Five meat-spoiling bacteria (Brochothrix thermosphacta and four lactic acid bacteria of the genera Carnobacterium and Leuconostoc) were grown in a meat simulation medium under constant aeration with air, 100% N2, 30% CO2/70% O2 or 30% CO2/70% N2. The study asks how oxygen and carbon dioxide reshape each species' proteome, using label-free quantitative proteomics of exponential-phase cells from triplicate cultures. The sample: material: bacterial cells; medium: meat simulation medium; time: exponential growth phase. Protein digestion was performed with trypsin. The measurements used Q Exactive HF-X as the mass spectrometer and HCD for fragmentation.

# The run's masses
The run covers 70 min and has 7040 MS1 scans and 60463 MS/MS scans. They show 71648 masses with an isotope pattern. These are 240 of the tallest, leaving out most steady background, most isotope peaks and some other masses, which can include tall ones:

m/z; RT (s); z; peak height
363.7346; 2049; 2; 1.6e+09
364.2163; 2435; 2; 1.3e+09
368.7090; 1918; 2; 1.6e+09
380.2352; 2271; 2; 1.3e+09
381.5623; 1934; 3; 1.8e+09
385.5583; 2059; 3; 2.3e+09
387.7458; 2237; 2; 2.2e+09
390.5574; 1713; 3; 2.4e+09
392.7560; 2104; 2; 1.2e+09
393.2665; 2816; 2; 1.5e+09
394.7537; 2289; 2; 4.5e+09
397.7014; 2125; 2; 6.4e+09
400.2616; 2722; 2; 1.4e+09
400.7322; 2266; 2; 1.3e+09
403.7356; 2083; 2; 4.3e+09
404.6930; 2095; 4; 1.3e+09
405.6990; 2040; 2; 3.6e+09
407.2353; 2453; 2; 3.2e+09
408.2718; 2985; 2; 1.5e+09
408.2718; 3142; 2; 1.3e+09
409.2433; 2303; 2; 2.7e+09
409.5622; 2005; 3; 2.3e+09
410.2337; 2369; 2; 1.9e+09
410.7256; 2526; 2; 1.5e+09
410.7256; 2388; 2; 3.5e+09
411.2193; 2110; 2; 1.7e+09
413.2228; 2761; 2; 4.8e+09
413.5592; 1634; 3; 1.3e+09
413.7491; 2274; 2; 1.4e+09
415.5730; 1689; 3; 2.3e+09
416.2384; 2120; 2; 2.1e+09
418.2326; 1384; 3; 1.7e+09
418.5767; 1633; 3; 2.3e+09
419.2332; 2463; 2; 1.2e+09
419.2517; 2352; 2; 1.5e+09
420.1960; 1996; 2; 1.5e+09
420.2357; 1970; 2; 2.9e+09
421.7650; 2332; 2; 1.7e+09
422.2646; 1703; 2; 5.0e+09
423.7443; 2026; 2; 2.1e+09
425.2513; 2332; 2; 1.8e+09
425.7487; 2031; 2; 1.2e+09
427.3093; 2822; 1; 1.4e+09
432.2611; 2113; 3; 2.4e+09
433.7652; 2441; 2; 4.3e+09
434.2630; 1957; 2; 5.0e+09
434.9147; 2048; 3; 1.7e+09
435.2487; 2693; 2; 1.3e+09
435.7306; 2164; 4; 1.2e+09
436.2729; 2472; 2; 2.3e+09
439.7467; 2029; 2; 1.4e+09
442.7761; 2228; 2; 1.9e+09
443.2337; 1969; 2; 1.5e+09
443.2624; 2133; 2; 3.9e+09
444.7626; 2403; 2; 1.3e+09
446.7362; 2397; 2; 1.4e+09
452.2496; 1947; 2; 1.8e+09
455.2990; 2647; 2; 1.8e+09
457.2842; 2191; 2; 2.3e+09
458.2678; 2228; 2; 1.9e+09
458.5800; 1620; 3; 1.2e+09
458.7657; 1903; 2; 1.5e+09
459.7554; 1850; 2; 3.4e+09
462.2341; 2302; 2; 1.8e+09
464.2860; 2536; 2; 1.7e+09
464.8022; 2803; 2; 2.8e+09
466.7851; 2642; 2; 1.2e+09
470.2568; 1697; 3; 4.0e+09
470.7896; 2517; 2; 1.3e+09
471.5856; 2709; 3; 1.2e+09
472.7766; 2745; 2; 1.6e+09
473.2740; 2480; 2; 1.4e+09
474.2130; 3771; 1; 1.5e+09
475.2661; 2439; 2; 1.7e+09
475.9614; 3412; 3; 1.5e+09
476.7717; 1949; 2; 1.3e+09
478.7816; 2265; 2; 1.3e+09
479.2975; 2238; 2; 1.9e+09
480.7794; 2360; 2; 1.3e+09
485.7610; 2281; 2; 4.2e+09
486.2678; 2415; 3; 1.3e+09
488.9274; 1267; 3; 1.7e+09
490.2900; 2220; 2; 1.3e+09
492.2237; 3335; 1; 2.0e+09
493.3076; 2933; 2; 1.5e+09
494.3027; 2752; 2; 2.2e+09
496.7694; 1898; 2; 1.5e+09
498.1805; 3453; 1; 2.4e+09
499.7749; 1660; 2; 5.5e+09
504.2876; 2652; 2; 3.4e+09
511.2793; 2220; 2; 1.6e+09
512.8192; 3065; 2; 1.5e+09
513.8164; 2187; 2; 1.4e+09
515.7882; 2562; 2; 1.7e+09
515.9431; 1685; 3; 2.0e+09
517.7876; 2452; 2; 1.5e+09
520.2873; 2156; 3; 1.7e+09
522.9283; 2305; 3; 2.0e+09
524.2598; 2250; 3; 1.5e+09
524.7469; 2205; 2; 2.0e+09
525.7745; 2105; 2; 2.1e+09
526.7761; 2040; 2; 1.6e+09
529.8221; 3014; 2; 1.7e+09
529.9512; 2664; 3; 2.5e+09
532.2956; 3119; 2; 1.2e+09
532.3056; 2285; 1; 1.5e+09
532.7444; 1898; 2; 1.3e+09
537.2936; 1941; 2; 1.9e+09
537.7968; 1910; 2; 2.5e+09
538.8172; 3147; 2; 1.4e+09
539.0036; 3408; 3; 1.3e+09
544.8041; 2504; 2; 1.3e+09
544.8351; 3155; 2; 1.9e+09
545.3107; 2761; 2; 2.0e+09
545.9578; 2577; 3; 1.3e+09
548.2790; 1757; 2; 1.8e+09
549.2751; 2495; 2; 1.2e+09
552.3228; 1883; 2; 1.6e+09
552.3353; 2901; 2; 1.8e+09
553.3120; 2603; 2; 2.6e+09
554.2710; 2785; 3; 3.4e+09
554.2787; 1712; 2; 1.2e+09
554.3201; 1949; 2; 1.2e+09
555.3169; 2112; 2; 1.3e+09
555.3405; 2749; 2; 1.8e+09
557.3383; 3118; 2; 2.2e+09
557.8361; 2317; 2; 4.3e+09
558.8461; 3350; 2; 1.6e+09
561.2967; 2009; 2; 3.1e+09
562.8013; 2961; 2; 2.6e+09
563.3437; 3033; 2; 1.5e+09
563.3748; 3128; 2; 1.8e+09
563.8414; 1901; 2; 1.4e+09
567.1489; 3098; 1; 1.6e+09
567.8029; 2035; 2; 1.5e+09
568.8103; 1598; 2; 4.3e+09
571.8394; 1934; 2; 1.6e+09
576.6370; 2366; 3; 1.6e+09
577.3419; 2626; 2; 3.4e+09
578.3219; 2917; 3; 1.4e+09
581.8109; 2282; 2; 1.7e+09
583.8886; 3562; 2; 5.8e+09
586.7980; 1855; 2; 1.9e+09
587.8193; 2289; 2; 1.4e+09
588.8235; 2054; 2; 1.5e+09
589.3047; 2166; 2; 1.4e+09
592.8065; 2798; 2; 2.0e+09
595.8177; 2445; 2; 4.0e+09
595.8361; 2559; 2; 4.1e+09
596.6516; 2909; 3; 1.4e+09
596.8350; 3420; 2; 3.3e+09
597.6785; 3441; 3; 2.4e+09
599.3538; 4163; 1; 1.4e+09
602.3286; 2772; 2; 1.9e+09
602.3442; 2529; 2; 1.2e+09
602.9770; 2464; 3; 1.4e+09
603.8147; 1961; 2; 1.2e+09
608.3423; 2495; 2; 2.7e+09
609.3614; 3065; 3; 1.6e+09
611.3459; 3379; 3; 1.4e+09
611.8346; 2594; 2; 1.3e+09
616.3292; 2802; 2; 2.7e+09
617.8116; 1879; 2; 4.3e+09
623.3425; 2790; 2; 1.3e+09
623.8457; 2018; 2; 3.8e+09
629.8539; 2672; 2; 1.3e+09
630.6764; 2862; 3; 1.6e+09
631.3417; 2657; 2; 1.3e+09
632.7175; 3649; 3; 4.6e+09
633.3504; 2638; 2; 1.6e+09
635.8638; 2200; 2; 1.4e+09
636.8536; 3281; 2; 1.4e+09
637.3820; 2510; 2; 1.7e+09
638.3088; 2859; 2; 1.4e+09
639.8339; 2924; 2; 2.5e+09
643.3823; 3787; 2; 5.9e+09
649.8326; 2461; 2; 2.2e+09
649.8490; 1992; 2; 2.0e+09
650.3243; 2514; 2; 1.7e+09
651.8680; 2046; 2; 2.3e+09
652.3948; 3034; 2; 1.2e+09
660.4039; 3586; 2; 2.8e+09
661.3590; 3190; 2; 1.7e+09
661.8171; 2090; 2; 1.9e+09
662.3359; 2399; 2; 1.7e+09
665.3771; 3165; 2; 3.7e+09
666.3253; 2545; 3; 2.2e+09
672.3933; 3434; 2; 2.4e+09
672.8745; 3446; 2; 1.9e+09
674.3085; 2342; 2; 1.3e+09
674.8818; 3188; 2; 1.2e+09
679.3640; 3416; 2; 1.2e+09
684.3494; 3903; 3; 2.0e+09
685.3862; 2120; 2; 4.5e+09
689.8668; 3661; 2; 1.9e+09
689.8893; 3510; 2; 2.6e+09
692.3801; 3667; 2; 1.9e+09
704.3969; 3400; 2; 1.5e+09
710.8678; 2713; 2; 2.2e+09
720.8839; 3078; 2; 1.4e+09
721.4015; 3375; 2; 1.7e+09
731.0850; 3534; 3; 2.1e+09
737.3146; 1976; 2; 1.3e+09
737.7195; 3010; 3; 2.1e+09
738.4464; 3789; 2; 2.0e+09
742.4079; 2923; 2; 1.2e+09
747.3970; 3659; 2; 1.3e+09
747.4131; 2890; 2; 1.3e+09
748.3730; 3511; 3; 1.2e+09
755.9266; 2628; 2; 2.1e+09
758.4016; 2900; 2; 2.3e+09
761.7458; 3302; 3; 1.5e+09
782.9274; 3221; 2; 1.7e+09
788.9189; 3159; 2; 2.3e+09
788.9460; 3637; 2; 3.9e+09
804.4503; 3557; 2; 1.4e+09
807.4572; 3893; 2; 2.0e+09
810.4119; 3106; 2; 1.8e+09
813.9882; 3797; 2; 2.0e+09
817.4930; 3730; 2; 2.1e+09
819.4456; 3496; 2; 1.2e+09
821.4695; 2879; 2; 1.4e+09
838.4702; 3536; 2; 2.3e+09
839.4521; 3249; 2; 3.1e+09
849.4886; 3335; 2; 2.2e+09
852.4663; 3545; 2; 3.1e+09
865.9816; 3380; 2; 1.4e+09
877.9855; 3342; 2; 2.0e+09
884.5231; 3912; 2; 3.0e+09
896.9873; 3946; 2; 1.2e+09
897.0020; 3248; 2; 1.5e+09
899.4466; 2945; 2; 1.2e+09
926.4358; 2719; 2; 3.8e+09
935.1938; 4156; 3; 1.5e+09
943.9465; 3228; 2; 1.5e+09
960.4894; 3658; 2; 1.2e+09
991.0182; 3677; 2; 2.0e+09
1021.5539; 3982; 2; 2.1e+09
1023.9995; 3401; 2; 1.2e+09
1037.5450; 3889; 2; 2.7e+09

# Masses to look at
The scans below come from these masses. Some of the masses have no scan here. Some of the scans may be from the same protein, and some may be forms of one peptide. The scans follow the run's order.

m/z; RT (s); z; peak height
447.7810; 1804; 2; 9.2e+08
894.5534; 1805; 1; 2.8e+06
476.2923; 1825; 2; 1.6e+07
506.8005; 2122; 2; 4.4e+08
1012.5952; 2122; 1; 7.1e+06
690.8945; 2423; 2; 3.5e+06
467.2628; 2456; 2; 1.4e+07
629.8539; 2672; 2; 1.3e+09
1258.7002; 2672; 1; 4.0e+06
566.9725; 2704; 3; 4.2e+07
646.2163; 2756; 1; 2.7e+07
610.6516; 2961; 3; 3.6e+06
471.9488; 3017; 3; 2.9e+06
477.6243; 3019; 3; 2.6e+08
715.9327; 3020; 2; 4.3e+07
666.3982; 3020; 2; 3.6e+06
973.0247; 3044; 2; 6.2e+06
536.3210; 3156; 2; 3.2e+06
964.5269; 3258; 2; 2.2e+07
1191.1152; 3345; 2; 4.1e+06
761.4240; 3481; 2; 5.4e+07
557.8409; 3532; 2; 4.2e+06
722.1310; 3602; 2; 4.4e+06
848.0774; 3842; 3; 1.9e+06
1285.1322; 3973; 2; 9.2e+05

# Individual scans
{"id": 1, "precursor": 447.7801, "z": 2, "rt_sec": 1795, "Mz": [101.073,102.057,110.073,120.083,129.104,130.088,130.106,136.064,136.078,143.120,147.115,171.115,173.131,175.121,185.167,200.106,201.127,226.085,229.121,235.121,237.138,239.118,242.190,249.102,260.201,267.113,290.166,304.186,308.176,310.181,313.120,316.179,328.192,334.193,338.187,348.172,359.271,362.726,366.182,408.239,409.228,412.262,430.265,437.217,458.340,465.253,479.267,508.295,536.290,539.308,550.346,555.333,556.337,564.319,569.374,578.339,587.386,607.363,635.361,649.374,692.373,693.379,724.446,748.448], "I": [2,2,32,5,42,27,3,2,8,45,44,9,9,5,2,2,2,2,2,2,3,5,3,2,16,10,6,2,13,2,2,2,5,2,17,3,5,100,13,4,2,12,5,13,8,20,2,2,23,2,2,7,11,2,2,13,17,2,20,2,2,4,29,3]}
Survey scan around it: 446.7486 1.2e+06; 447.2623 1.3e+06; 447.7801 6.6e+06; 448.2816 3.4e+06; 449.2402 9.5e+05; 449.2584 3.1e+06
Identified fragments:
* 147.115 = y(1)
* 260.201 = y(2)
* 359.271 = y(3)
* 458.340 = y(4)
* 587.386 = y(5)
* 724.446 = y(6)
* 362.726 = y(6)(2+)
* 412.262 = y(7)(2+)
* 171.115 = b(2)
* 308.176 = b(3)
* 437.217 = b(4)
* 536.290 = b(5)
* 635.361 = b(6)
* 748.448 = b(7)
* 129.104 = y(1)-H2O
* 130.088 = y(1)-NH3
* 242.190 = y(2)-H2O
* 569.374 = y(5)-H2O
* 290.166 = b(3)-H2O
* 143.120 = a(2)
* 409.228 = a(4)
* 508.295 = a(5)
* 607.363 = a(6)
* 201.127 = int. EV-CO
* 229.121 = int. EV
* 237.138 = int. VH
* 239.118 = int. HE-CO
* 249.102 = int. HE-H2O
* 267.113 = int. HE
* 310.181 = int. EVV-H2O
* 328.192 = int. EVV
* 348.172 = int. VHE-H2O
* 366.182 = int. VHE
* 465.253 = int. VHEV
* 102.057 = Imm-E
* 110.073 = Imm-H
* 130.106 = y(1)-H2O+i
Interpretation: AVHEVVLK
Certainty: firm, 99%
Other possibilities: n/a

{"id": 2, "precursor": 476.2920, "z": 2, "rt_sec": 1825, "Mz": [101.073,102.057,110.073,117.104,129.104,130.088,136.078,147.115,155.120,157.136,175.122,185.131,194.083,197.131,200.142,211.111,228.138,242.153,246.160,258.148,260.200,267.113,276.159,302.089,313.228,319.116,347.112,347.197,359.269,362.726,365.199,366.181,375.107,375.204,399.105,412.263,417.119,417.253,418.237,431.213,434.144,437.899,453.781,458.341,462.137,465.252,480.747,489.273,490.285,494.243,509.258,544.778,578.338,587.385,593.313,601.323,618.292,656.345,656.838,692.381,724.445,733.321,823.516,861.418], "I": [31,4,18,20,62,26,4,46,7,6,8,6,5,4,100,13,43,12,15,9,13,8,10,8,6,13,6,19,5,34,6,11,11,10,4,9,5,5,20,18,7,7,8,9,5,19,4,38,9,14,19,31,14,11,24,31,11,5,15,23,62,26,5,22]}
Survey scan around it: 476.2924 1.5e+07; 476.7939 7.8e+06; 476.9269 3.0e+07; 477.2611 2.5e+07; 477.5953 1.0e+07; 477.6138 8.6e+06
Against scan 1, this peptide measures about 57.02 Da heavier. Shared peaks include scan 1's y(1), y(2), y(3), y(4), y(5), y(6), y(6)(2+) and y(7)(2+). Moved by the same mass: scan 1's b(2) to 228.138, b(3) to 365.199, b(4) to 494.243, b(5) to 593.313, b(6) to 692.381.
Identified fragments:
* 147.115 = y(1)
* 260.200 = y(2)
* 359.269 = y(3)
* 458.341 = y(4)
* 587.385 = y(5)
* 724.445 = y(6)
* 362.726 = y(6)(2+)
* 823.516 = y(7)
* 412.263 = y(7)(2+)
* 228.138 = b(2)
* 365.199 = b(3)
* 494.243 = b(4)
* 593.313 = b(5)
* 692.381 = b(6)
* 129.104 = y(1)-H2O
* 130.088 = y(1)-NH3
* 101.073 = a(1)
* 200.142 = a(2)
* 267.113 = int. HE
* 366.181 = int. VHE
* 465.252 = int. VHEV
* 102.057 = Imm-E
* 110.073 = Imm-H
Interpretation: (+57.02)-AVHEVVLK
Certainty: good, 90%
Other possibilities: n/a

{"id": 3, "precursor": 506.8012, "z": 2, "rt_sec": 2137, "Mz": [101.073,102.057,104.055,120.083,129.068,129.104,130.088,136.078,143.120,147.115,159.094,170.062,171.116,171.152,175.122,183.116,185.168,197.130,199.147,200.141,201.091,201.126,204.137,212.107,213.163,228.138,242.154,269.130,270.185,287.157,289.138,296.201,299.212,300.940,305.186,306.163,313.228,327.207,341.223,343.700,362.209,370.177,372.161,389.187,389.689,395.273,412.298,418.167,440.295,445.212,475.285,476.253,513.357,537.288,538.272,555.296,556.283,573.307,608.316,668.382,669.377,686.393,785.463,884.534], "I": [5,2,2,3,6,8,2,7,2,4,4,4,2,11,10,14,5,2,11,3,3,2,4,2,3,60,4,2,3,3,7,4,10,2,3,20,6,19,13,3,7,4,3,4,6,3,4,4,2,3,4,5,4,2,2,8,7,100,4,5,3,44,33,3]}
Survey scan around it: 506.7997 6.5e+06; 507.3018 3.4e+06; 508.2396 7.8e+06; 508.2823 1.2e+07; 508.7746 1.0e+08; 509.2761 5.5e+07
Identified fragments:
* 147.115 = y(1)
* 204.137 = y(2)
* 305.186 = y(3)
* 362.209 = y(4)
* 476.253 = y(5)
* 573.307 = y(6)
* 287.157 = y(6)(2+)
* 686.393 = y(7)
* 343.700 = y(7)(2+)
* 785.463 = y(8)
* 884.534 = y(9)
* 129.068 = b(2)
* 228.138 = b(3)
* 327.207 = b(4)
* 440.295 = b(5)
* 129.104 = y(1)-H2O
* 130.088 = y(1)-NH3
* 555.296 = y(6)-H2O
* 556.283 = y(6)-NH3
* 668.382 = y(7)-H2O
* 101.073 = a(2)
* 200.141 = a(3)
* 299.212 = a(4)
* 412.298 = a(5)
* 143.120 = int. AV-CO
* 171.116 = int. AV
* 171.152 = int. VV-CO
* 185.168 = int. VL-CO
* 199.147 = int. VV
* 212.107 = int. PN
* 213.163 = int. VL
* 269.130 = int. PNG
* 270.185 = int. AVV
* 370.177 = int. PNGT
Interpretation: GAVVLPNGTGK
Certainty: firm, 99%
Other possibilities: n/a

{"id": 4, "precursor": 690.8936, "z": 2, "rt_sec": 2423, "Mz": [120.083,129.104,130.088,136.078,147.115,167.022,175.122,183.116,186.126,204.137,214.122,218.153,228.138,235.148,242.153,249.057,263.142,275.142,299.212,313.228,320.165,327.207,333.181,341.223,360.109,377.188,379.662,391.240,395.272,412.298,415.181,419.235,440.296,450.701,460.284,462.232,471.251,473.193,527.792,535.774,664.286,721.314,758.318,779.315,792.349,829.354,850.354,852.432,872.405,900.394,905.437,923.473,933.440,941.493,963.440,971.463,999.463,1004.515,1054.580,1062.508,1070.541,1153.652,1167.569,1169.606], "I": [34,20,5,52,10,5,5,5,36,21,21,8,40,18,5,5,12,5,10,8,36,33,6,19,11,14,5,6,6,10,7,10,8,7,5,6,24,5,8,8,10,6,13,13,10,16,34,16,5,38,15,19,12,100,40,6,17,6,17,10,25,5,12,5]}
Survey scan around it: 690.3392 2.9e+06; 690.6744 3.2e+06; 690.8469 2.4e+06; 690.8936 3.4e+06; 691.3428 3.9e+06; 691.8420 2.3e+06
Identified fragments:
* 175.122 = y(1)
* 941.493 = y(9)
* 471.251 = y(9)(2+)
* 1054.580 = y(10)
* 527.792 = y(10)(2+)
* 1153.652 = y(11)
* 228.138 = b(3)
* 327.207 = b(4)
* 440.296 = b(5)
* 299.212 = a(4)
* 412.298 = a(5)
Interpretation: GAVVLPN(-17.03)GTGKTQR
Certainty: speculative, 25%
Other possibilities: GAVVLPNGTGKTQ(-17.03)R, speculative, 10%
These differ only in where the modification sits.

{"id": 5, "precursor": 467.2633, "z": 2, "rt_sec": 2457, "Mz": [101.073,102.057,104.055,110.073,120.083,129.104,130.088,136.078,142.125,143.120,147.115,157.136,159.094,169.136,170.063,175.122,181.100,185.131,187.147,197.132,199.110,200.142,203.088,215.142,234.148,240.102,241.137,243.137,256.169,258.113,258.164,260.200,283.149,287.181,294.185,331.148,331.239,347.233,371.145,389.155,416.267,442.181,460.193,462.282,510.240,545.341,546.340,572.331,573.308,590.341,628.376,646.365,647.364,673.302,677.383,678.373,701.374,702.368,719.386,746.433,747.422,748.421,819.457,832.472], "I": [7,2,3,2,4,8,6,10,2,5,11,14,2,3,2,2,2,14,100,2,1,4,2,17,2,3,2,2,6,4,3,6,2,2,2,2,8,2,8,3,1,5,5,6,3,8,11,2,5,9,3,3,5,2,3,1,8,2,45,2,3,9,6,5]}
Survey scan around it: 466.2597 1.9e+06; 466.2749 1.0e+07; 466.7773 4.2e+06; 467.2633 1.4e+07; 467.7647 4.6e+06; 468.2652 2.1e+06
Identified fragments:
* 147.115 = y(1)
* 260.200 = y(2)
* 331.239 = y(3)
* 462.282 = y(4)
* 590.341 = y(5)
* 719.386 = y(6)
* 832.472 = y(7)
* 215.142 = b(2)
* 129.104 = y(1)-H2O
* 130.088 = y(1)-NH3
* 701.374 = y(6)-H2O
* 197.132 = b(2)-H2O
* 187.147 = a(2)
* 157.136 = int. AL-CO
* 185.131 = int. AL
* 203.088 = int. MA
* 240.102 = int. EQ-H2O
* 243.137 = int. LE
* 258.113 = int. EQ
* 331.148 = int. QMA
* 371.145 = int. EQM-H2O
* 389.155 = int. EQM
* 460.193 = int. EQMA
* 101.073 = Imm-Q
* 102.057 = Imm-E
* 104.055 = Imm-M
Interpretation: TLEQMALK
Certainty: firm, 99%
Other possibilities: n/a

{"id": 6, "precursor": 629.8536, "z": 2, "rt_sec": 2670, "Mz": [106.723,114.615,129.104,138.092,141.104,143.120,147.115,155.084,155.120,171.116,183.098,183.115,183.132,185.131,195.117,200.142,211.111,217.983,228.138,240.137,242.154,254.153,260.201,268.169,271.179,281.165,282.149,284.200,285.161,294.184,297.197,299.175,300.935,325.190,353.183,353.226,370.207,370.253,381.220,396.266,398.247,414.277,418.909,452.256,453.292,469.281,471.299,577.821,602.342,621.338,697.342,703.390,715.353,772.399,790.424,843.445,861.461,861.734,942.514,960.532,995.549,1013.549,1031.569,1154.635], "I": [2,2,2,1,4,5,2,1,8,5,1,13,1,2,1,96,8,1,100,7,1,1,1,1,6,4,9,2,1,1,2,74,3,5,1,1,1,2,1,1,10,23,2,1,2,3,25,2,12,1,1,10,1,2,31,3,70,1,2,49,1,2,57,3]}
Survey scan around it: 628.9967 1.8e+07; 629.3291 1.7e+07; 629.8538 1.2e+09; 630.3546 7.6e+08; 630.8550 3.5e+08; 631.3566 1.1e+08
Identified fragments:
* 147.115 = y(1)
* 260.201 = y(2)
* 414.277 = y(4)
* 471.299 = y(5)
* 602.342 = y(6)
* 703.390 = y(7)
* 790.424 = y(8)
* 861.461 = y(9)
* 960.532 = y(10)
* 1031.569 = y(11)
* 228.138 = b(2)
* 299.175 = b(3)
* 398.247 = b(4)
* 469.281 = b(5)
* 129.104 = y(1)-H2O
* 396.266 = y(4)-H2O
* 843.445 = y(9)-H2O
* 942.514 = y(10)-H2O
* 211.111 = b(2)-NH3
* 281.165 = b(3)-H2O
* 282.149 = b(3)-NH3
* 381.220 = b(4)-NH3
* 452.256 = b(5)-NH3
* 200.142 = a(2)
* 271.179 = a(3)
* 621.338 = precursor-NH3(2+)
* 143.120 = int. AV-CO
* 155.084 = int. GP
* 171.116 = int. AV
* 185.131 = int. LA
* 242.154 = int. AVA
* 268.169 = int. PGL
* 284.200 = int. LAV
* 325.190 = int. GPGL
Interpretation: NLAVASTMGPGLK
Certainty: firm, 99%
Other possibilities: n/a

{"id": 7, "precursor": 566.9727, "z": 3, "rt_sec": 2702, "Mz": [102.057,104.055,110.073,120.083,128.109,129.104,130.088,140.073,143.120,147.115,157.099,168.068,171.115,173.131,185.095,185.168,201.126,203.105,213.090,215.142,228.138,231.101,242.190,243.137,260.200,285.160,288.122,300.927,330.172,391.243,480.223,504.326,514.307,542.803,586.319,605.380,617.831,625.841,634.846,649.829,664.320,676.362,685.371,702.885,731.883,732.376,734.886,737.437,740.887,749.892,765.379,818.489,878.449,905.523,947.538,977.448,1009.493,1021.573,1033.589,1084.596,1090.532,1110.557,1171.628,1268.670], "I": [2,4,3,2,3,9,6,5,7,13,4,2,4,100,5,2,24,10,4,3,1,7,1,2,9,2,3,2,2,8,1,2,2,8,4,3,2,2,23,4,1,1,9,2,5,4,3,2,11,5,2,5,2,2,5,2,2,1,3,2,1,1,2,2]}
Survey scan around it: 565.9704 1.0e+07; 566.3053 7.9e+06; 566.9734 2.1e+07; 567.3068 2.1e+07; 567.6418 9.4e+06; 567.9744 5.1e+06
Identified fragments:
* 147.115 = y(1)
* 260.200 = y(2)
* 391.243 = y(3)
* 504.326 = y(4)
* 605.380 = y(5)
* 818.489 = y(7)
* 947.538 = y(8)
* 1084.596 = y(9)
* 542.803 = y(9)(2+)
* 1171.628 = y(10)
* 586.319 = y(10)(2+)
* 634.846 = y(11)(2+)
* 685.371 = y(12)(2+)
* 749.892 = y(13)(2+)
* 201.126 = b(2)
* 330.172 = b(3)
* 129.104 = y(1)-H2O
* 130.088 = y(1)-NH3
* 242.190 = y(2)-H2O
* 625.841 = y(11)-H2O(2+)
* 676.362 = y(12)-H2O(2+)
* 740.887 = y(13)-H2O(2+)
* 977.448 = b(9)-H2O
* 173.131 = a(2)
* 157.099 = int. PS-CO
* 185.095 = int. PS
* 203.105 = int. ET-CO
* 213.090 = int. ET-H2O
* 215.142 = int. TI
* 231.101 = int. ET
* 243.137 = int. LE
* 102.057 = Imm-E
* 104.055 = Imm-M
* 110.073 = Imm-H
Interpretation: SLETPSHENVTIMLK
Certainty: firm, 99%
Other possibilities: n/a

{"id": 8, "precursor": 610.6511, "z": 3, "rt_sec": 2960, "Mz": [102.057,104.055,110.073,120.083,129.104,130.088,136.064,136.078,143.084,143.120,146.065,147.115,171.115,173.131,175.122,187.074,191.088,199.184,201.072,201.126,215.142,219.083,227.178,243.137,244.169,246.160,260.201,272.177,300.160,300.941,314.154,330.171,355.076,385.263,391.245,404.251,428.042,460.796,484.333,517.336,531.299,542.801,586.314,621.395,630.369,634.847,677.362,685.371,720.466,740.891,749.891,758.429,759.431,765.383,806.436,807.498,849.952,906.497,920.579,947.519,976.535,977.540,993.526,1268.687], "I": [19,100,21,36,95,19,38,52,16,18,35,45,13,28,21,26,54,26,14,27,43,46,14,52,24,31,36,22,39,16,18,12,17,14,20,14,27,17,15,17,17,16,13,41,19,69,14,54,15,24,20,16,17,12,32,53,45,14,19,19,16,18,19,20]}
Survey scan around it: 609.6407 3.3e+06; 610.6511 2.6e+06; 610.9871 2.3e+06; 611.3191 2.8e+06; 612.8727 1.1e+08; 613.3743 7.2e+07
Against scan 7, this peptide measures about 131.04 Da heavier. The peaks in common include scan 7's y(1), y(2), y(3), y(9)(2+), y(10)(2+), y(11)(2+), y(12)(2+) and y(13)(2+).
Identified fragments:
* 147.115 = y(1)
* 260.201 = y(2)
* 391.245 = y(3)
* 542.801 = y(9)(2+)
* 586.314 = y(10)(2+)
* 1268.687 = y(11)
* 634.847 = y(11)(2+)
* 685.371 = y(12)(2+)
* 749.891 = y(13)(2+)
* 806.436 = y(14)(2+)
* 849.952 = y(15)(2+)
* 219.083 = b(2)
* 129.104 = y(1)-H2O
* 130.088 = y(1)-NH3
* 740.891 = y(13)-H2O(2+)
* 201.072 = b(2)-H2O
* 314.154 = b(3)-H2O
* 191.088 = a(2)
* 330.171 = int. SLE
* 102.057 = Imm-E
* 104.055 = Imm-M
* 110.073 = Imm-H
Interpretation: MSLETPSHENVTIMLK
Certainty: firm, 99%
Other possibilities: n/a

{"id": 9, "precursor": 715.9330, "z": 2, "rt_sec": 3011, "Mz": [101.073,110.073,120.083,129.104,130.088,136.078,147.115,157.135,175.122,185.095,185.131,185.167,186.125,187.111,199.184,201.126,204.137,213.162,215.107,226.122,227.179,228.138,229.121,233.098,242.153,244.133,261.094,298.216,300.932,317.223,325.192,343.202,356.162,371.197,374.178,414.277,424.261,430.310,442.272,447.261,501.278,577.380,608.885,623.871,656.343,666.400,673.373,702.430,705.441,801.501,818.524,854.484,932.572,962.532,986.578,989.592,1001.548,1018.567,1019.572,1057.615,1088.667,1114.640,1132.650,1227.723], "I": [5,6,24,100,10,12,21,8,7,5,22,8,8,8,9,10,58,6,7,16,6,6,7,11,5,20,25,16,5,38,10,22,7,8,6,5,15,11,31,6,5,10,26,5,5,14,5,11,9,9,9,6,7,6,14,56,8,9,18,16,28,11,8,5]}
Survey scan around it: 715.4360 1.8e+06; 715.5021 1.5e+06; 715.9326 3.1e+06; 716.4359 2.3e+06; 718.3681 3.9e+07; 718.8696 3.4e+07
Identified fragments:
* 147.115 = y(1)
* 204.137 = y(2)
* 317.223 = y(3)
* 430.310 = y(4)
* 577.380 = y(5)
* 705.441 = y(6)
* 818.524 = y(7)
* 932.572 = y(8)
* 989.592 = y(9)
* 1088.667 = y(10)
* 608.885 = y(11)(2+)
* 666.400 = y(12)(2+)
* 215.107 = b(2)
* 343.202 = b(3)
* 442.272 = b(4)
* 854.484 = b(8)
* 1001.548 = b(9)
* 501.278 = b(9)(2+)
* 1114.640 = b(10)
* 1227.723 = b(11)
* 129.104 = y(1)-H2O
* 130.088 = y(1)-NH3
* 186.125 = y(2)-H2O
* 801.501 = y(7)-NH3
* 325.192 = b(3)-H2O
* 424.261 = b(4)-H2O
* 187.111 = a(2)
* 414.277 = a(4)
* 199.184 = int. II-CO
* 227.179 = int. II
* 228.138 = int. NL
* 242.153 = int. LQ
* 244.133 = int. DK
* 101.073 = Imm-Q
* 120.083 = Imm-F
Interpretation: VDKVGNLQFIIGK
Certainty: firm, 99%
Other possibilities: n/a
Further peaks fit a co-eluting peptide: EMIAGQVAALATQK, 2+, precursor 715.90. Ions: b(2) 261.094, b(3) 374.178, y(4) 447.261, y(7) 702.430, y(10) 986.578, y(11) 1057.615

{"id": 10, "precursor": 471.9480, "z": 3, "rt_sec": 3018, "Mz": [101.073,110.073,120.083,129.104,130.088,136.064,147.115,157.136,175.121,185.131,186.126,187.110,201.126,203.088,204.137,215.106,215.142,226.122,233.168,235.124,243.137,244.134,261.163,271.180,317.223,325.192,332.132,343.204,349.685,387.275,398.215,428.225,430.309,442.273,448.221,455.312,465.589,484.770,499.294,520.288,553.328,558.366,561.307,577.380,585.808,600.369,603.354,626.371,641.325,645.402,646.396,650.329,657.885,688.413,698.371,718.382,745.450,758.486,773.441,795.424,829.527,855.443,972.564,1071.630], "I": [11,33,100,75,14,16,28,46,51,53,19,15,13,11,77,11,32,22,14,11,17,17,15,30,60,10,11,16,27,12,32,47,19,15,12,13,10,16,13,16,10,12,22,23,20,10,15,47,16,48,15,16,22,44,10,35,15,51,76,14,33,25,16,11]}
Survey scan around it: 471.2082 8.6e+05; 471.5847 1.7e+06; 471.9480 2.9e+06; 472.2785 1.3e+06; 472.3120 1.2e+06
Identified fragments:
* 147.115 = y(1)
* 204.137 = y(2)
* 317.223 = y(3)
* 430.309 = y(4)
* 577.380 = y(5)
* 688.413 = y(6)
* 972.564 = y(9)
* 1071.630 = y(10)
* 600.369 = y(11)(2+)
* 657.885 = y(12)(2+)
* 215.106 = b(2)
* 343.204 = b(3)
* 442.273 = b(4)
* 499.294 = b(5)
* 129.104 = y(1)-H2O
* 130.088 = y(1)-NH3
* 186.126 = y(2)-H2O
* 325.192 = b(3)-H2O
* 187.110 = a(2)
* 120.083 = Imm-F
Interpretation: VDKVGNLQ(-17.03)FIIGK
Certainty: tentative, 40%
Other possibilities: VDKVGN(-17.03)LQFIIGK, speculative, 35%
These differ only in where the modification sits.

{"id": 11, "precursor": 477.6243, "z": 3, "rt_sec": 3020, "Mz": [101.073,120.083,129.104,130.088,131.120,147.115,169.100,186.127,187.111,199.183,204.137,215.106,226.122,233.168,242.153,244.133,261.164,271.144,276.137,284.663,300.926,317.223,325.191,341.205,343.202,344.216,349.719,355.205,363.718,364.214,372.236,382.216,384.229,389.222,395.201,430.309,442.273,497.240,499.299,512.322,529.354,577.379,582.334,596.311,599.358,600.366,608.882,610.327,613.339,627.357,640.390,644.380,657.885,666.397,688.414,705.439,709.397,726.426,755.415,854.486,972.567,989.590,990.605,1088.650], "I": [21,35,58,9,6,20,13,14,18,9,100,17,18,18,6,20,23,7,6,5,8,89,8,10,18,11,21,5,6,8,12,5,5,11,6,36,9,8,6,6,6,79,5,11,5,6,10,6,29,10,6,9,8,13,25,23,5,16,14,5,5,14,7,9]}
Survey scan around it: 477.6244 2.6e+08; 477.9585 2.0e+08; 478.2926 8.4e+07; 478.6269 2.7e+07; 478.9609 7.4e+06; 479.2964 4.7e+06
The same neutral mass as scan 9, at another charge and at about the same time. The peaks in common include that scan's y(2), y(3), y(4), y(5), y(6), y(9), y(11)(2+) and y(12)(2+).
Identified fragments:
* 147.115 = y(1)
* 204.137 = y(2)
* 317.223 = y(3)
* 430.309 = y(4)
* 577.379 = y(5)
* 705.439 = y(6)
* 989.590 = y(9)
* 608.882 = y(11)(2+)
* 666.397 = y(12)(2+)
* 215.106 = b(2)
* 343.202 = b(3)
* 442.273 = b(4)
* 499.299 = b(5)
* 613.339 = b(6)
* 726.426 = b(7)
* 363.718 = b(7)(2+)
* 854.486 = b(8)
* 129.104 = y(1)-H2O
* 130.088 = y(1)-NH3
* 186.127 = y(2)-H2O
* 688.414 = y(6)-NH3
* 972.567 = y(9)-NH3
* 600.366 = y(11)-NH3(2+)
* 657.885 = y(12)-NH3(2+)
* 325.191 = b(3)-H2O
* 596.311 = b(6)-NH3
* 709.397 = b(7)-NH3
* 355.205 = b(7)-NH3(2+)
* 187.111 = a(2)
* 233.168 = int. FI-CO
* 242.153 = int. LQ
* 244.133 = int. DK
* 261.164 = int. FI
* 271.144 = int. VGN
* 276.137 = int. QF
* 384.229 = int. VGNL
* 389.222 = int. LQF
* 101.073 = Imm-Q
* 120.083 = Imm-F
Interpretation: VDKVGNLQFIIGK
Certainty: firm, 99%
Other possibilities: n/a

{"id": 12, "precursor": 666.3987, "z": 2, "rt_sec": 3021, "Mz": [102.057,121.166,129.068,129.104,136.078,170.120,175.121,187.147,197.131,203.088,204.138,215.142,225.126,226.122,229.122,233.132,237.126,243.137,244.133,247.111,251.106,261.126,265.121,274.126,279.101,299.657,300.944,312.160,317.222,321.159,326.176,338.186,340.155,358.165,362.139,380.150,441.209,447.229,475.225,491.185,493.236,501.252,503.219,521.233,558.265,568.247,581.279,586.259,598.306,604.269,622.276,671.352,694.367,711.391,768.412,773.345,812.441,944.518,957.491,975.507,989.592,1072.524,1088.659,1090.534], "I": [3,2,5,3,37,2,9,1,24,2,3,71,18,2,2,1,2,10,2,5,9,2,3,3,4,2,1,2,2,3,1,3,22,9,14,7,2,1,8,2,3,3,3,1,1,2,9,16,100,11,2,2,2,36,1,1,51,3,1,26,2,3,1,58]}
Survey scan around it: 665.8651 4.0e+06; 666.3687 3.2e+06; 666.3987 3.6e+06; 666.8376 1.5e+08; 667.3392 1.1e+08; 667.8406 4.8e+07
Identified fragments: none made
Interpretation: no peptide assigned

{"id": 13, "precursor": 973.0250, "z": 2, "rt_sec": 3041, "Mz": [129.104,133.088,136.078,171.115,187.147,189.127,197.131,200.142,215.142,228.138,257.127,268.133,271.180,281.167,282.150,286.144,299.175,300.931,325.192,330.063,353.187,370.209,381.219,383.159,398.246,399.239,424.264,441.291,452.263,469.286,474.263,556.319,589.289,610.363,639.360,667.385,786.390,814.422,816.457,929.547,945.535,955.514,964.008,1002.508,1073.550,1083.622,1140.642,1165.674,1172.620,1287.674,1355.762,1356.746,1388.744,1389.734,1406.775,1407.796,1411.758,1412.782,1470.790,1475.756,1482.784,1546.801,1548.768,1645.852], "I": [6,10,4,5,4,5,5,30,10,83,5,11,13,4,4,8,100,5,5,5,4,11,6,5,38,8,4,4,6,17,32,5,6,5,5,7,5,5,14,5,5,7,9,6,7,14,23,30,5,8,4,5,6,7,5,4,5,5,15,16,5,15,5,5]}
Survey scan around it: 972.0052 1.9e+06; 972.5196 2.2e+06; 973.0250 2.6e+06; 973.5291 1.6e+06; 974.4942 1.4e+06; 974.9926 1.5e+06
Identified fragments:
* 189.127 = y(2)
* 474.263 = y(5)
* 589.289 = y(6)
* 816.457 = y(8)
* 929.547 = y(9)
* 1083.622 = y(11)
* 1140.642 = y(12)
* 1287.674 = y(13)
* 1388.744 = y(14)
* 1475.756 = y(15)
* 1546.801 = y(16)
* 1645.852 = y(17)
* 228.138 = b(2)
* 299.175 = b(3)
* 398.246 = b(4)
* 469.286 = b(5)
* 556.319 = b(6)
* 1355.762 = b(14)
* 1470.790 = b(15)
* 171.115 = y(2)-H2O
* 1411.758 = y(15)-CH4SO
* 814.422 = y(17)-H2O(2+)
* 281.167 = b(3)-H2O
* 282.150 = b(3)-NH3
* 381.219 = b(4)-NH3
* 452.263 = b(5)-NH3
* 639.360 = b(7)-H2O
* 786.390 = b(8)-H2O
* 1406.775 = b(15)-CH4SO
* 200.142 = a(2)
* 271.180 = a(3)
* 441.291 = a(5)
* 964.008 = precursor-NH3(2+)
* 187.147 = int. TL-CO
* 197.131 = int. TL-H2O
* 215.142 = int. TL
* 268.133 = int. PST-H2O
* 286.144 = int. PST
* 325.192 = int. GPGL
* 610.363 = int. PGLKVD
Interpretation: NLAVASTM(+15.99)GPGLKVDPSTLG via the M+1 peak
Certainty: firm, 99%
Other possibilities: n/a

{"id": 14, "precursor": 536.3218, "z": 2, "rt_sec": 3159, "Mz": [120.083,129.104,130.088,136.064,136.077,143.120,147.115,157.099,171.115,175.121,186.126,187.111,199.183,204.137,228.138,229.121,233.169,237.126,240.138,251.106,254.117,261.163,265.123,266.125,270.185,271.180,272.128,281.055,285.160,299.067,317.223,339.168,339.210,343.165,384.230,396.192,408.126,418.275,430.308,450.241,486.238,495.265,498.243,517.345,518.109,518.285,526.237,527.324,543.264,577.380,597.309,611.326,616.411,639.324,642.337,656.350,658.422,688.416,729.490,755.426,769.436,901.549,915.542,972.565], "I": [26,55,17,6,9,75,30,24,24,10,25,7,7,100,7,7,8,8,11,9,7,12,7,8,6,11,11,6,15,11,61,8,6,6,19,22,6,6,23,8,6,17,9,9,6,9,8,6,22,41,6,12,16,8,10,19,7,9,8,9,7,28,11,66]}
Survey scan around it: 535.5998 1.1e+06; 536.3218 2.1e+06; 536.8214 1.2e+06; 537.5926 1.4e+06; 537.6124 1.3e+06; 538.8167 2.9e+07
Relative to scan 11, this peptide measures about 359.22 Da lighter. Shared peaks include scan 11's y(1), y(2), y(3), y(4) and y(5). Shifted by that mass: that scan's b(8) to 495.265 (b(5) here).
Identified fragments:
* 147.115 = y(1)
* 204.137 = y(2)
* 317.223 = y(3)
* 430.308 = y(4)
* 577.380 = y(5)
* 688.416 = y(6)
* 915.542 = y(8)
* 972.565 = y(9)
* 157.099 = b(2)
* 384.230 = b(4)
* 495.265 = b(5)
* 642.337 = b(6)
* 755.426 = b(7)
* 130.088 = y(1)-NH3
* 186.126 = y(2)-H2O
* 187.111 = y(2)-NH3
* 254.117 = b(3)-NH3
* 129.104 = a(2)
* 143.120 = int. IG-CO
* 171.115 = int. IG
* 228.138 = int. NL
* 233.169 = int. FI-CO
* 261.163 = int. FI
* 285.160 = int. GNL
* 396.192 = int. GNLQ(-17.03)
* 486.238 = int. NLQ(-17.03)F
* 120.083 = Imm-F
Interpretation: VGNLQ(-17.03)FIIGK
Certainty: tentative, 55%
Other possibilities: VGN(-17.03)LQFIIGK, speculative, 20%
These differ only in where the modification sits.

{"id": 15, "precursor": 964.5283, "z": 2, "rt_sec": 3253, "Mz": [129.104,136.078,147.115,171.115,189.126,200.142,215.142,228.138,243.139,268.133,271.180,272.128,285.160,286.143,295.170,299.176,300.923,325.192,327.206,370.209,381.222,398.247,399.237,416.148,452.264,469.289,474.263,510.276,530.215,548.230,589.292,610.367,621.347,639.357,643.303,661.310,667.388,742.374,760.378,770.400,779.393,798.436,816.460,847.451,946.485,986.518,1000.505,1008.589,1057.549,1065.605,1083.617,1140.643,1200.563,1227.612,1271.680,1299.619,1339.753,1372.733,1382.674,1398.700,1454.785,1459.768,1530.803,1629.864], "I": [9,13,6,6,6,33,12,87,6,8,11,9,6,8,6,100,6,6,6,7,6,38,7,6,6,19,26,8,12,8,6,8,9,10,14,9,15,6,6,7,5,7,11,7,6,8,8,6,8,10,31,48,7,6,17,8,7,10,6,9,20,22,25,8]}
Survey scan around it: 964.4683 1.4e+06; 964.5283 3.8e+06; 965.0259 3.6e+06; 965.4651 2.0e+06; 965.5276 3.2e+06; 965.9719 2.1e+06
Against scan 6, the neutral mass is about 669.35 Da heavier. Recurring here: scan 6's b(2), b(3), b(4) and b(5). Shifted by that mass: that scan's y(1) to 816.460 (y(8) here), y(4) to 1083.617 (y(11) here), y(5) to 1140.643 (y(12) here), y(6) to 1271.680 (y(13) here), y(7) to 1372.733 (y(14) here).
Identified fragments:
* 189.126 = y(2)
* 474.263 = y(5)
* 589.292 = y(6)
* 816.460 = y(8)
* 1083.617 = y(11)
* 1140.643 = y(12)
* 1271.680 = y(13)
* 1372.733 = y(14)
* 1459.768 = y(15)
* 1530.803 = y(16)
* 1629.864 = y(17)
* 228.138 = b(2)
* 299.176 = b(3)
* 398.247 = b(4)
* 469.289 = b(5)
* 1339.753 = b(14)
* 1454.785 = b(15)
* 171.115 = y(2)-H2O
* 1065.605 = y(11)-H2O
* 381.222 = b(4)-NH3
* 639.357 = b(7)-H2O
* 770.400 = b(8)-H2O
* 200.142 = a(2)
* 271.180 = a(3)
* 215.142 = int. TL
* 268.133 = int. PST-H2O
* 286.143 = int. PST
* 325.192 = int. GPGL
* 610.367 = int. PGLKVD
Interpretation: NLAVASTMGPGLKVDPSTLG
Certainty: firm, 99%
Other possibilities: n/a

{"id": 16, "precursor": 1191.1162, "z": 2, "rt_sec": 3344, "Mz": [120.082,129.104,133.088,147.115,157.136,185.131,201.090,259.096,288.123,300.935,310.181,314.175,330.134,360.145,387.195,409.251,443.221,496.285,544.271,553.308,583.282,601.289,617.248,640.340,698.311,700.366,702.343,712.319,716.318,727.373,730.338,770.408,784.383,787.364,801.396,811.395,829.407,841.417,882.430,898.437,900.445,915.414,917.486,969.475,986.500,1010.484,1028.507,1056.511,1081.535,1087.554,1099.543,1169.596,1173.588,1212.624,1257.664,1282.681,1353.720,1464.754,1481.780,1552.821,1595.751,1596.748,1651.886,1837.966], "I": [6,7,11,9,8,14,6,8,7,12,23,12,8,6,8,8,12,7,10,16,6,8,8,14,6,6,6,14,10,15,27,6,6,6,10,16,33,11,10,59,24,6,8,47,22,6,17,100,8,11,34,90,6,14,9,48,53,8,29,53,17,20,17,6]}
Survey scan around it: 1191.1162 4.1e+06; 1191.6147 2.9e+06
Identified fragments:
* 147.115 = y(1)
* 310.181 = y(2)
* 409.251 = y(3)
* 496.285 = y(4)
* 553.308 = y(5)
* 640.340 = y(6)
* 727.373 = y(7)
* 841.417 = y(8)
* 898.437 = y(9)
* 969.475 = y(10)
* 1056.511 = y(11)
* 1169.596 = y(12)
* 1282.681 = y(13)
* 1353.720 = y(14)
* 1481.780 = y(15)
* 1552.821 = y(16)
* 1651.886 = y(17)
* 1837.966 = y(19)
* 185.131 = b(2)
* 314.175 = b(3)
* 443.221 = b(4)
* 544.271 = b(5)
* 601.289 = b(6)
* 730.338 = b(7)
* 829.407 = b(8)
* 900.445 = b(9)
* 1028.507 = b(10)
* 1099.543 = b(11)
* 1212.624 = b(12)
* 129.104 = y(1)-H2O
* 1464.754 = y(15)-NH3
* 583.282 = b(6)-H2O
* 712.319 = b(7)-H2O
* 811.395 = b(8)-H2O
* 882.430 = b(9)-H2O
* 1010.484 = b(10)-H2O
* 1081.535 = b(11)-H2O
* 157.136 = a(2)
* 702.343 = a(7)
* 201.090 = int. AE
* 259.096 = int. EE
* 288.123 = int. ETG
* 330.134 = int. AEE
* 360.145 = int. EET
* 387.195 = int. TGEV
Interpretation: LAEETGEVAQAILSAGNSSGSVYK
Certainty: firm, 99%
Other possibilities: n/a

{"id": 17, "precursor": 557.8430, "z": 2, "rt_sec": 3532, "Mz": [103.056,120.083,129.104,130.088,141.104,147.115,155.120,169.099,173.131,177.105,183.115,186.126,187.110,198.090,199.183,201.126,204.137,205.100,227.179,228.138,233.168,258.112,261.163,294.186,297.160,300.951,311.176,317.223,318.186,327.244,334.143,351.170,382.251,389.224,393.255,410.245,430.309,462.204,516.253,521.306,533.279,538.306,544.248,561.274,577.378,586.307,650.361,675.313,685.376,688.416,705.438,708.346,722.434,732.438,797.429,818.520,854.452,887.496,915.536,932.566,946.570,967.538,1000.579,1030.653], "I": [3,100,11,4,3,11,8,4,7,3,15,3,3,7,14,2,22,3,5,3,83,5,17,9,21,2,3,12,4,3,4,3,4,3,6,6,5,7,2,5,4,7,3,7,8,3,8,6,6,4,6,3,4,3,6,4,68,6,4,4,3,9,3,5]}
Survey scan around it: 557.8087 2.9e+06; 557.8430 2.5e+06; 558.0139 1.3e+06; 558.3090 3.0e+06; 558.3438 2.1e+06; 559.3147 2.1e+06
Compared with scan 11, this peptide measures about 316.18 Da lighter. The peaks in common include that scan's y(1), y(2), y(3), y(4), y(5) and y(6). Shifted by that mass: that scan's b(5) to 183.115 (b(2) here), b(6) to 297.160 (b(3) here), b(7) to 410.245 (b(4) here), b(8) to 538.306 (b(5) here).
Identified fragments:
* 147.115 = y(1)
* 204.137 = y(2)
* 317.223 = y(3)
* 430.309 = y(4)
* 577.378 = y(5)
* 705.438 = y(6)
* 818.520 = y(7)
* 932.566 = y(8)
* 183.115 = b(2)
* 297.160 = b(3)
* 410.245 = b(4)
* 538.306 = b(5)
* 685.376 = b(6)
* 129.104 = y(1)-H2O
* 130.088 = y(1)-NH3
* 186.126 = y(2)-H2O
* 187.110 = y(2)-NH3
* 688.416 = y(6)-NH3
* 915.536 = y(8)-NH3
* 155.120 = a(2)
* 382.251 = a(4)
* 199.183 = int. II-CO
* 227.179 = int. II
* 228.138 = int. NL
* 233.168 = int. FI-CO
* 261.163 = int. FI
* 389.224 = int. LQF
* 120.083 = Imm-F
Interpretation: (+26.02)-VGNLQFIIGK
Certainty: good, 90%
Other possibilities: n/a

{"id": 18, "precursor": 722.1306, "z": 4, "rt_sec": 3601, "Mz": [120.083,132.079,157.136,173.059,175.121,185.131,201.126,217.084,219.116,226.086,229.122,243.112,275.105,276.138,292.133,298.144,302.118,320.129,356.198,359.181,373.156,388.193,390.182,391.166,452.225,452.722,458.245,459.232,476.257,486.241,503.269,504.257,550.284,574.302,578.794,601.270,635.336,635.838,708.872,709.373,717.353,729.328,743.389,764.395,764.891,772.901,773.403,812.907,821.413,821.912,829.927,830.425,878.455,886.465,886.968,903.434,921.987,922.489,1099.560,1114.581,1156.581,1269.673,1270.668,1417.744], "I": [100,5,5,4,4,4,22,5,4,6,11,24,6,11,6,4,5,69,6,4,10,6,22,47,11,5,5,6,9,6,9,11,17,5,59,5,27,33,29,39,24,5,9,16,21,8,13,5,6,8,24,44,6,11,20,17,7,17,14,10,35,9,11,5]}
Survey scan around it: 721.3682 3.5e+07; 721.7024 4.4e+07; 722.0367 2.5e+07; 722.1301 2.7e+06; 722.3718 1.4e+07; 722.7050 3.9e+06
Identified fragments: none made
Interpretation: no reliable match

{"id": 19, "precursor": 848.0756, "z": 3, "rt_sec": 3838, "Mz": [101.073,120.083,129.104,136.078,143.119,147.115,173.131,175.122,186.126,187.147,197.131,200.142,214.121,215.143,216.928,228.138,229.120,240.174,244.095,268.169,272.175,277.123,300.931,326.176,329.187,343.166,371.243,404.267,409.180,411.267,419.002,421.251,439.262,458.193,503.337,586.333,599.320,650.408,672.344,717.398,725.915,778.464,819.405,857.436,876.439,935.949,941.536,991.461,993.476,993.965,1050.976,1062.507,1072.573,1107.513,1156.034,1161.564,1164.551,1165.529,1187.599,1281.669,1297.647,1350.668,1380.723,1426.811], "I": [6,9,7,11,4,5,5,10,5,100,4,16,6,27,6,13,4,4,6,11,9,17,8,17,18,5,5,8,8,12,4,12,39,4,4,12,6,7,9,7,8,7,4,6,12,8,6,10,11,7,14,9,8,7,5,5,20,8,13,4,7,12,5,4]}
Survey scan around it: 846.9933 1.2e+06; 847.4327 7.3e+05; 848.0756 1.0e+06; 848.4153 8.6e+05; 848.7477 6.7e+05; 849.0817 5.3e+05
Identified fragments:
* 175.122 = y(1)
* 404.267 = y(3)
* 503.337 = y(4)
* 650.408 = y(5)
* 778.464 = y(6)
* 941.536 = y(7)
* 1072.573 = y(8)
* 1187.599 = y(9)
* 1350.668 = y(10)
* 935.949 = y(14)(2+)
* 993.476 = y(15)(2+)
* 1050.976 = y(16)(2+)
* 1107.513 = y(17)(2+)
* 1164.551 = y(18)(2+)
* 215.143 = b(2)
* 329.187 = b(3)
* 1156.034 = y(18)-NH3(2+)
* 197.131 = b(2)-H2O
* 187.147 = a(2)
* 200.142 = int. IN-CO
* 228.138 = int. IN
* 229.120 = int. LD
* 343.166 = int. NLD
* 458.193 = int. NLDD
* 101.073 = Imm-Q
* 120.083 = Imm-F
* 136.078 = Imm-Y
Interpretation: TINLDDYEDLYDMYQFVTKR
Certainty: firm, 99%
Other possibilities: n/a

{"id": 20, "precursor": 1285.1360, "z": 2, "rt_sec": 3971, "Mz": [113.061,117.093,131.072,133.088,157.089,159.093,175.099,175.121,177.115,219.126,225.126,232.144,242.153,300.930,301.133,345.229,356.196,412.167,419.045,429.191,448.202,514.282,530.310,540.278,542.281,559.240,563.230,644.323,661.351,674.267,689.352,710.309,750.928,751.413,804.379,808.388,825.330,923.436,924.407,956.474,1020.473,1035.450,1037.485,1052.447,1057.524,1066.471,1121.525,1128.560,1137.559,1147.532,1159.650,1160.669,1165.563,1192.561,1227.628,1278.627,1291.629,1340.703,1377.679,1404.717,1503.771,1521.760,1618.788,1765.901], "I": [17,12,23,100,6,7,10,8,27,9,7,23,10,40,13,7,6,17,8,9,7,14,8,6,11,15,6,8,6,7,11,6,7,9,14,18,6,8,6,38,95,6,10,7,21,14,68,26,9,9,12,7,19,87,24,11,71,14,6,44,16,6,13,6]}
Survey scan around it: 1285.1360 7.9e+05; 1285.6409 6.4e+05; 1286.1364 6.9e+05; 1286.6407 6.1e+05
Identified fragments:
* 175.121 = y(1)
* 232.144 = y(2)
* 345.229 = y(3)
* 530.310 = y(5)
* 661.351 = y(6)
* 808.388 = y(7)
* 1020.473 = y(9)
* 1121.525 = y(10)
* 1192.561 = y(11)
* 1291.629 = y(12)
* 1404.717 = y(13)
* 1503.771 = y(14)
* 1618.788 = y(15)
* 1765.901 = y(16)
* 242.153 = b(2)
* 356.196 = b(4)
* 542.281 = b(5)
* 689.352 = b(6)
* 804.379 = b(7)
* 1066.471 = b(9)
* 1165.563 = b(10)
* 1278.627 = b(11)
* 1377.679 = b(12)
* 644.323 = y(6)-NH3
* 956.474 = y(9)-CH4SO
* 1057.524 = y(10)-CH4SO
* 1128.560 = y(11)-CH4SO
* 1227.628 = y(12)-CH4SO
* 225.126 = b(2)-NH3
* 1147.532 = b(10)-H2O
* 514.282 = a(5)
* 301.133 = int. GGW
* 429.191 = int. QGGW
* 448.202 = int. GGWF
* 159.093 = Imm-W
Interpretation: IQGGWFDFDVIVATPDM(+15.99)MGQIGR
Certainty: good, 95%
Other possibilities: n/a

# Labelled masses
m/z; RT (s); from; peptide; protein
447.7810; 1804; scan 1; AVHEVVLK; rplA
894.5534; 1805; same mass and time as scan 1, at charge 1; AVHEVVLK; rplA
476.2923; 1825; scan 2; (+57.02)-AVHEVVLK; rplA
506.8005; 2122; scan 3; GAVVLPNGTGK; rplA
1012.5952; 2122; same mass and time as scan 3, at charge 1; GAVVLPNGTGK; rplA
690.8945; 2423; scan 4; GAVVLPN(-17.03)GTGKTQR (only a guess); rplA, if the peptide is right
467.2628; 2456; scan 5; TLEQMALK; Uncharacterized protein (A0A1D2KK11)
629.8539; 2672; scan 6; NLAVASTMGPGLK; rplA
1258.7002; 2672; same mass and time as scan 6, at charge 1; NLAVASTMGPGLK; rplA
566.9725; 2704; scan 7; SLETPSHENVTIMLK; DUF1128 domain-containing protein (A0A1D2LEA2)
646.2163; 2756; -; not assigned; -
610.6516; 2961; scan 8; MSLETPSHENVTIMLK; DUF1128 domain-containing protein (A0A1D2LEA2)
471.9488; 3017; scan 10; VDKVGNLQ(-17.03)FIIGK (only a guess); rplA, if the peptide is right
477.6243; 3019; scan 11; VDKVGNLQFIIGK; rplA
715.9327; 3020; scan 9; VDKVGNLQFIIGK; rplA
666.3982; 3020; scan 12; not assigned; -
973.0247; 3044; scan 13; NLAVASTM(+15.99)GPGLKVDPSTLG via the M+1 peak; rplA
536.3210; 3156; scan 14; VGNLQ(-17.03)FIIGK (uncertain); rplA, if the peptide is right
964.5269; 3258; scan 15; NLAVASTMGPGLKVDPSTLG; rplA
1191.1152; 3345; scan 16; LAEETGEVAQAILSAGNSSGSVYK; Uncharacterized protein (A0A1D2KK11)
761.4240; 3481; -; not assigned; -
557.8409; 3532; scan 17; (+26.02)-VGNLQFIIGK; rplA
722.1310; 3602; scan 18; not assigned; -
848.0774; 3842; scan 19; TINLDDYEDLYDMYQFVTKR; DUF1128 domain-containing protein (A0A1D2LEA2)
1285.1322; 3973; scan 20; IQGGWFDFDVIVATPDM(+15.99)MGQIGR; rplA

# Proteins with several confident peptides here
- Scans 1, 2, 3, 6, 9, 11, 13, 15, 17 and 20: 7 peptides of Large ribosomal subunit protein uL1 (rplA, A0A1D2KCY2). These scans cover residues 61-71, 104-126, 165-177, 191-198 and 211-230 of its 230 residues. Scans 4, 10 and 14 may belong here too.
- Scans 5 and 16: 2 peptides of Uncharacterized protein (BTBSAS_50128, A0A1D2KK11). These scans cover residues 18-49 of its 105 residues.
- Scans 7, 8 and 19: 3 peptides of DUF1128 domain-containing protein (CNY62_08725, A0A1D2LEA2). These scans cover residues 1-16 and 34-53 of its 76 residues.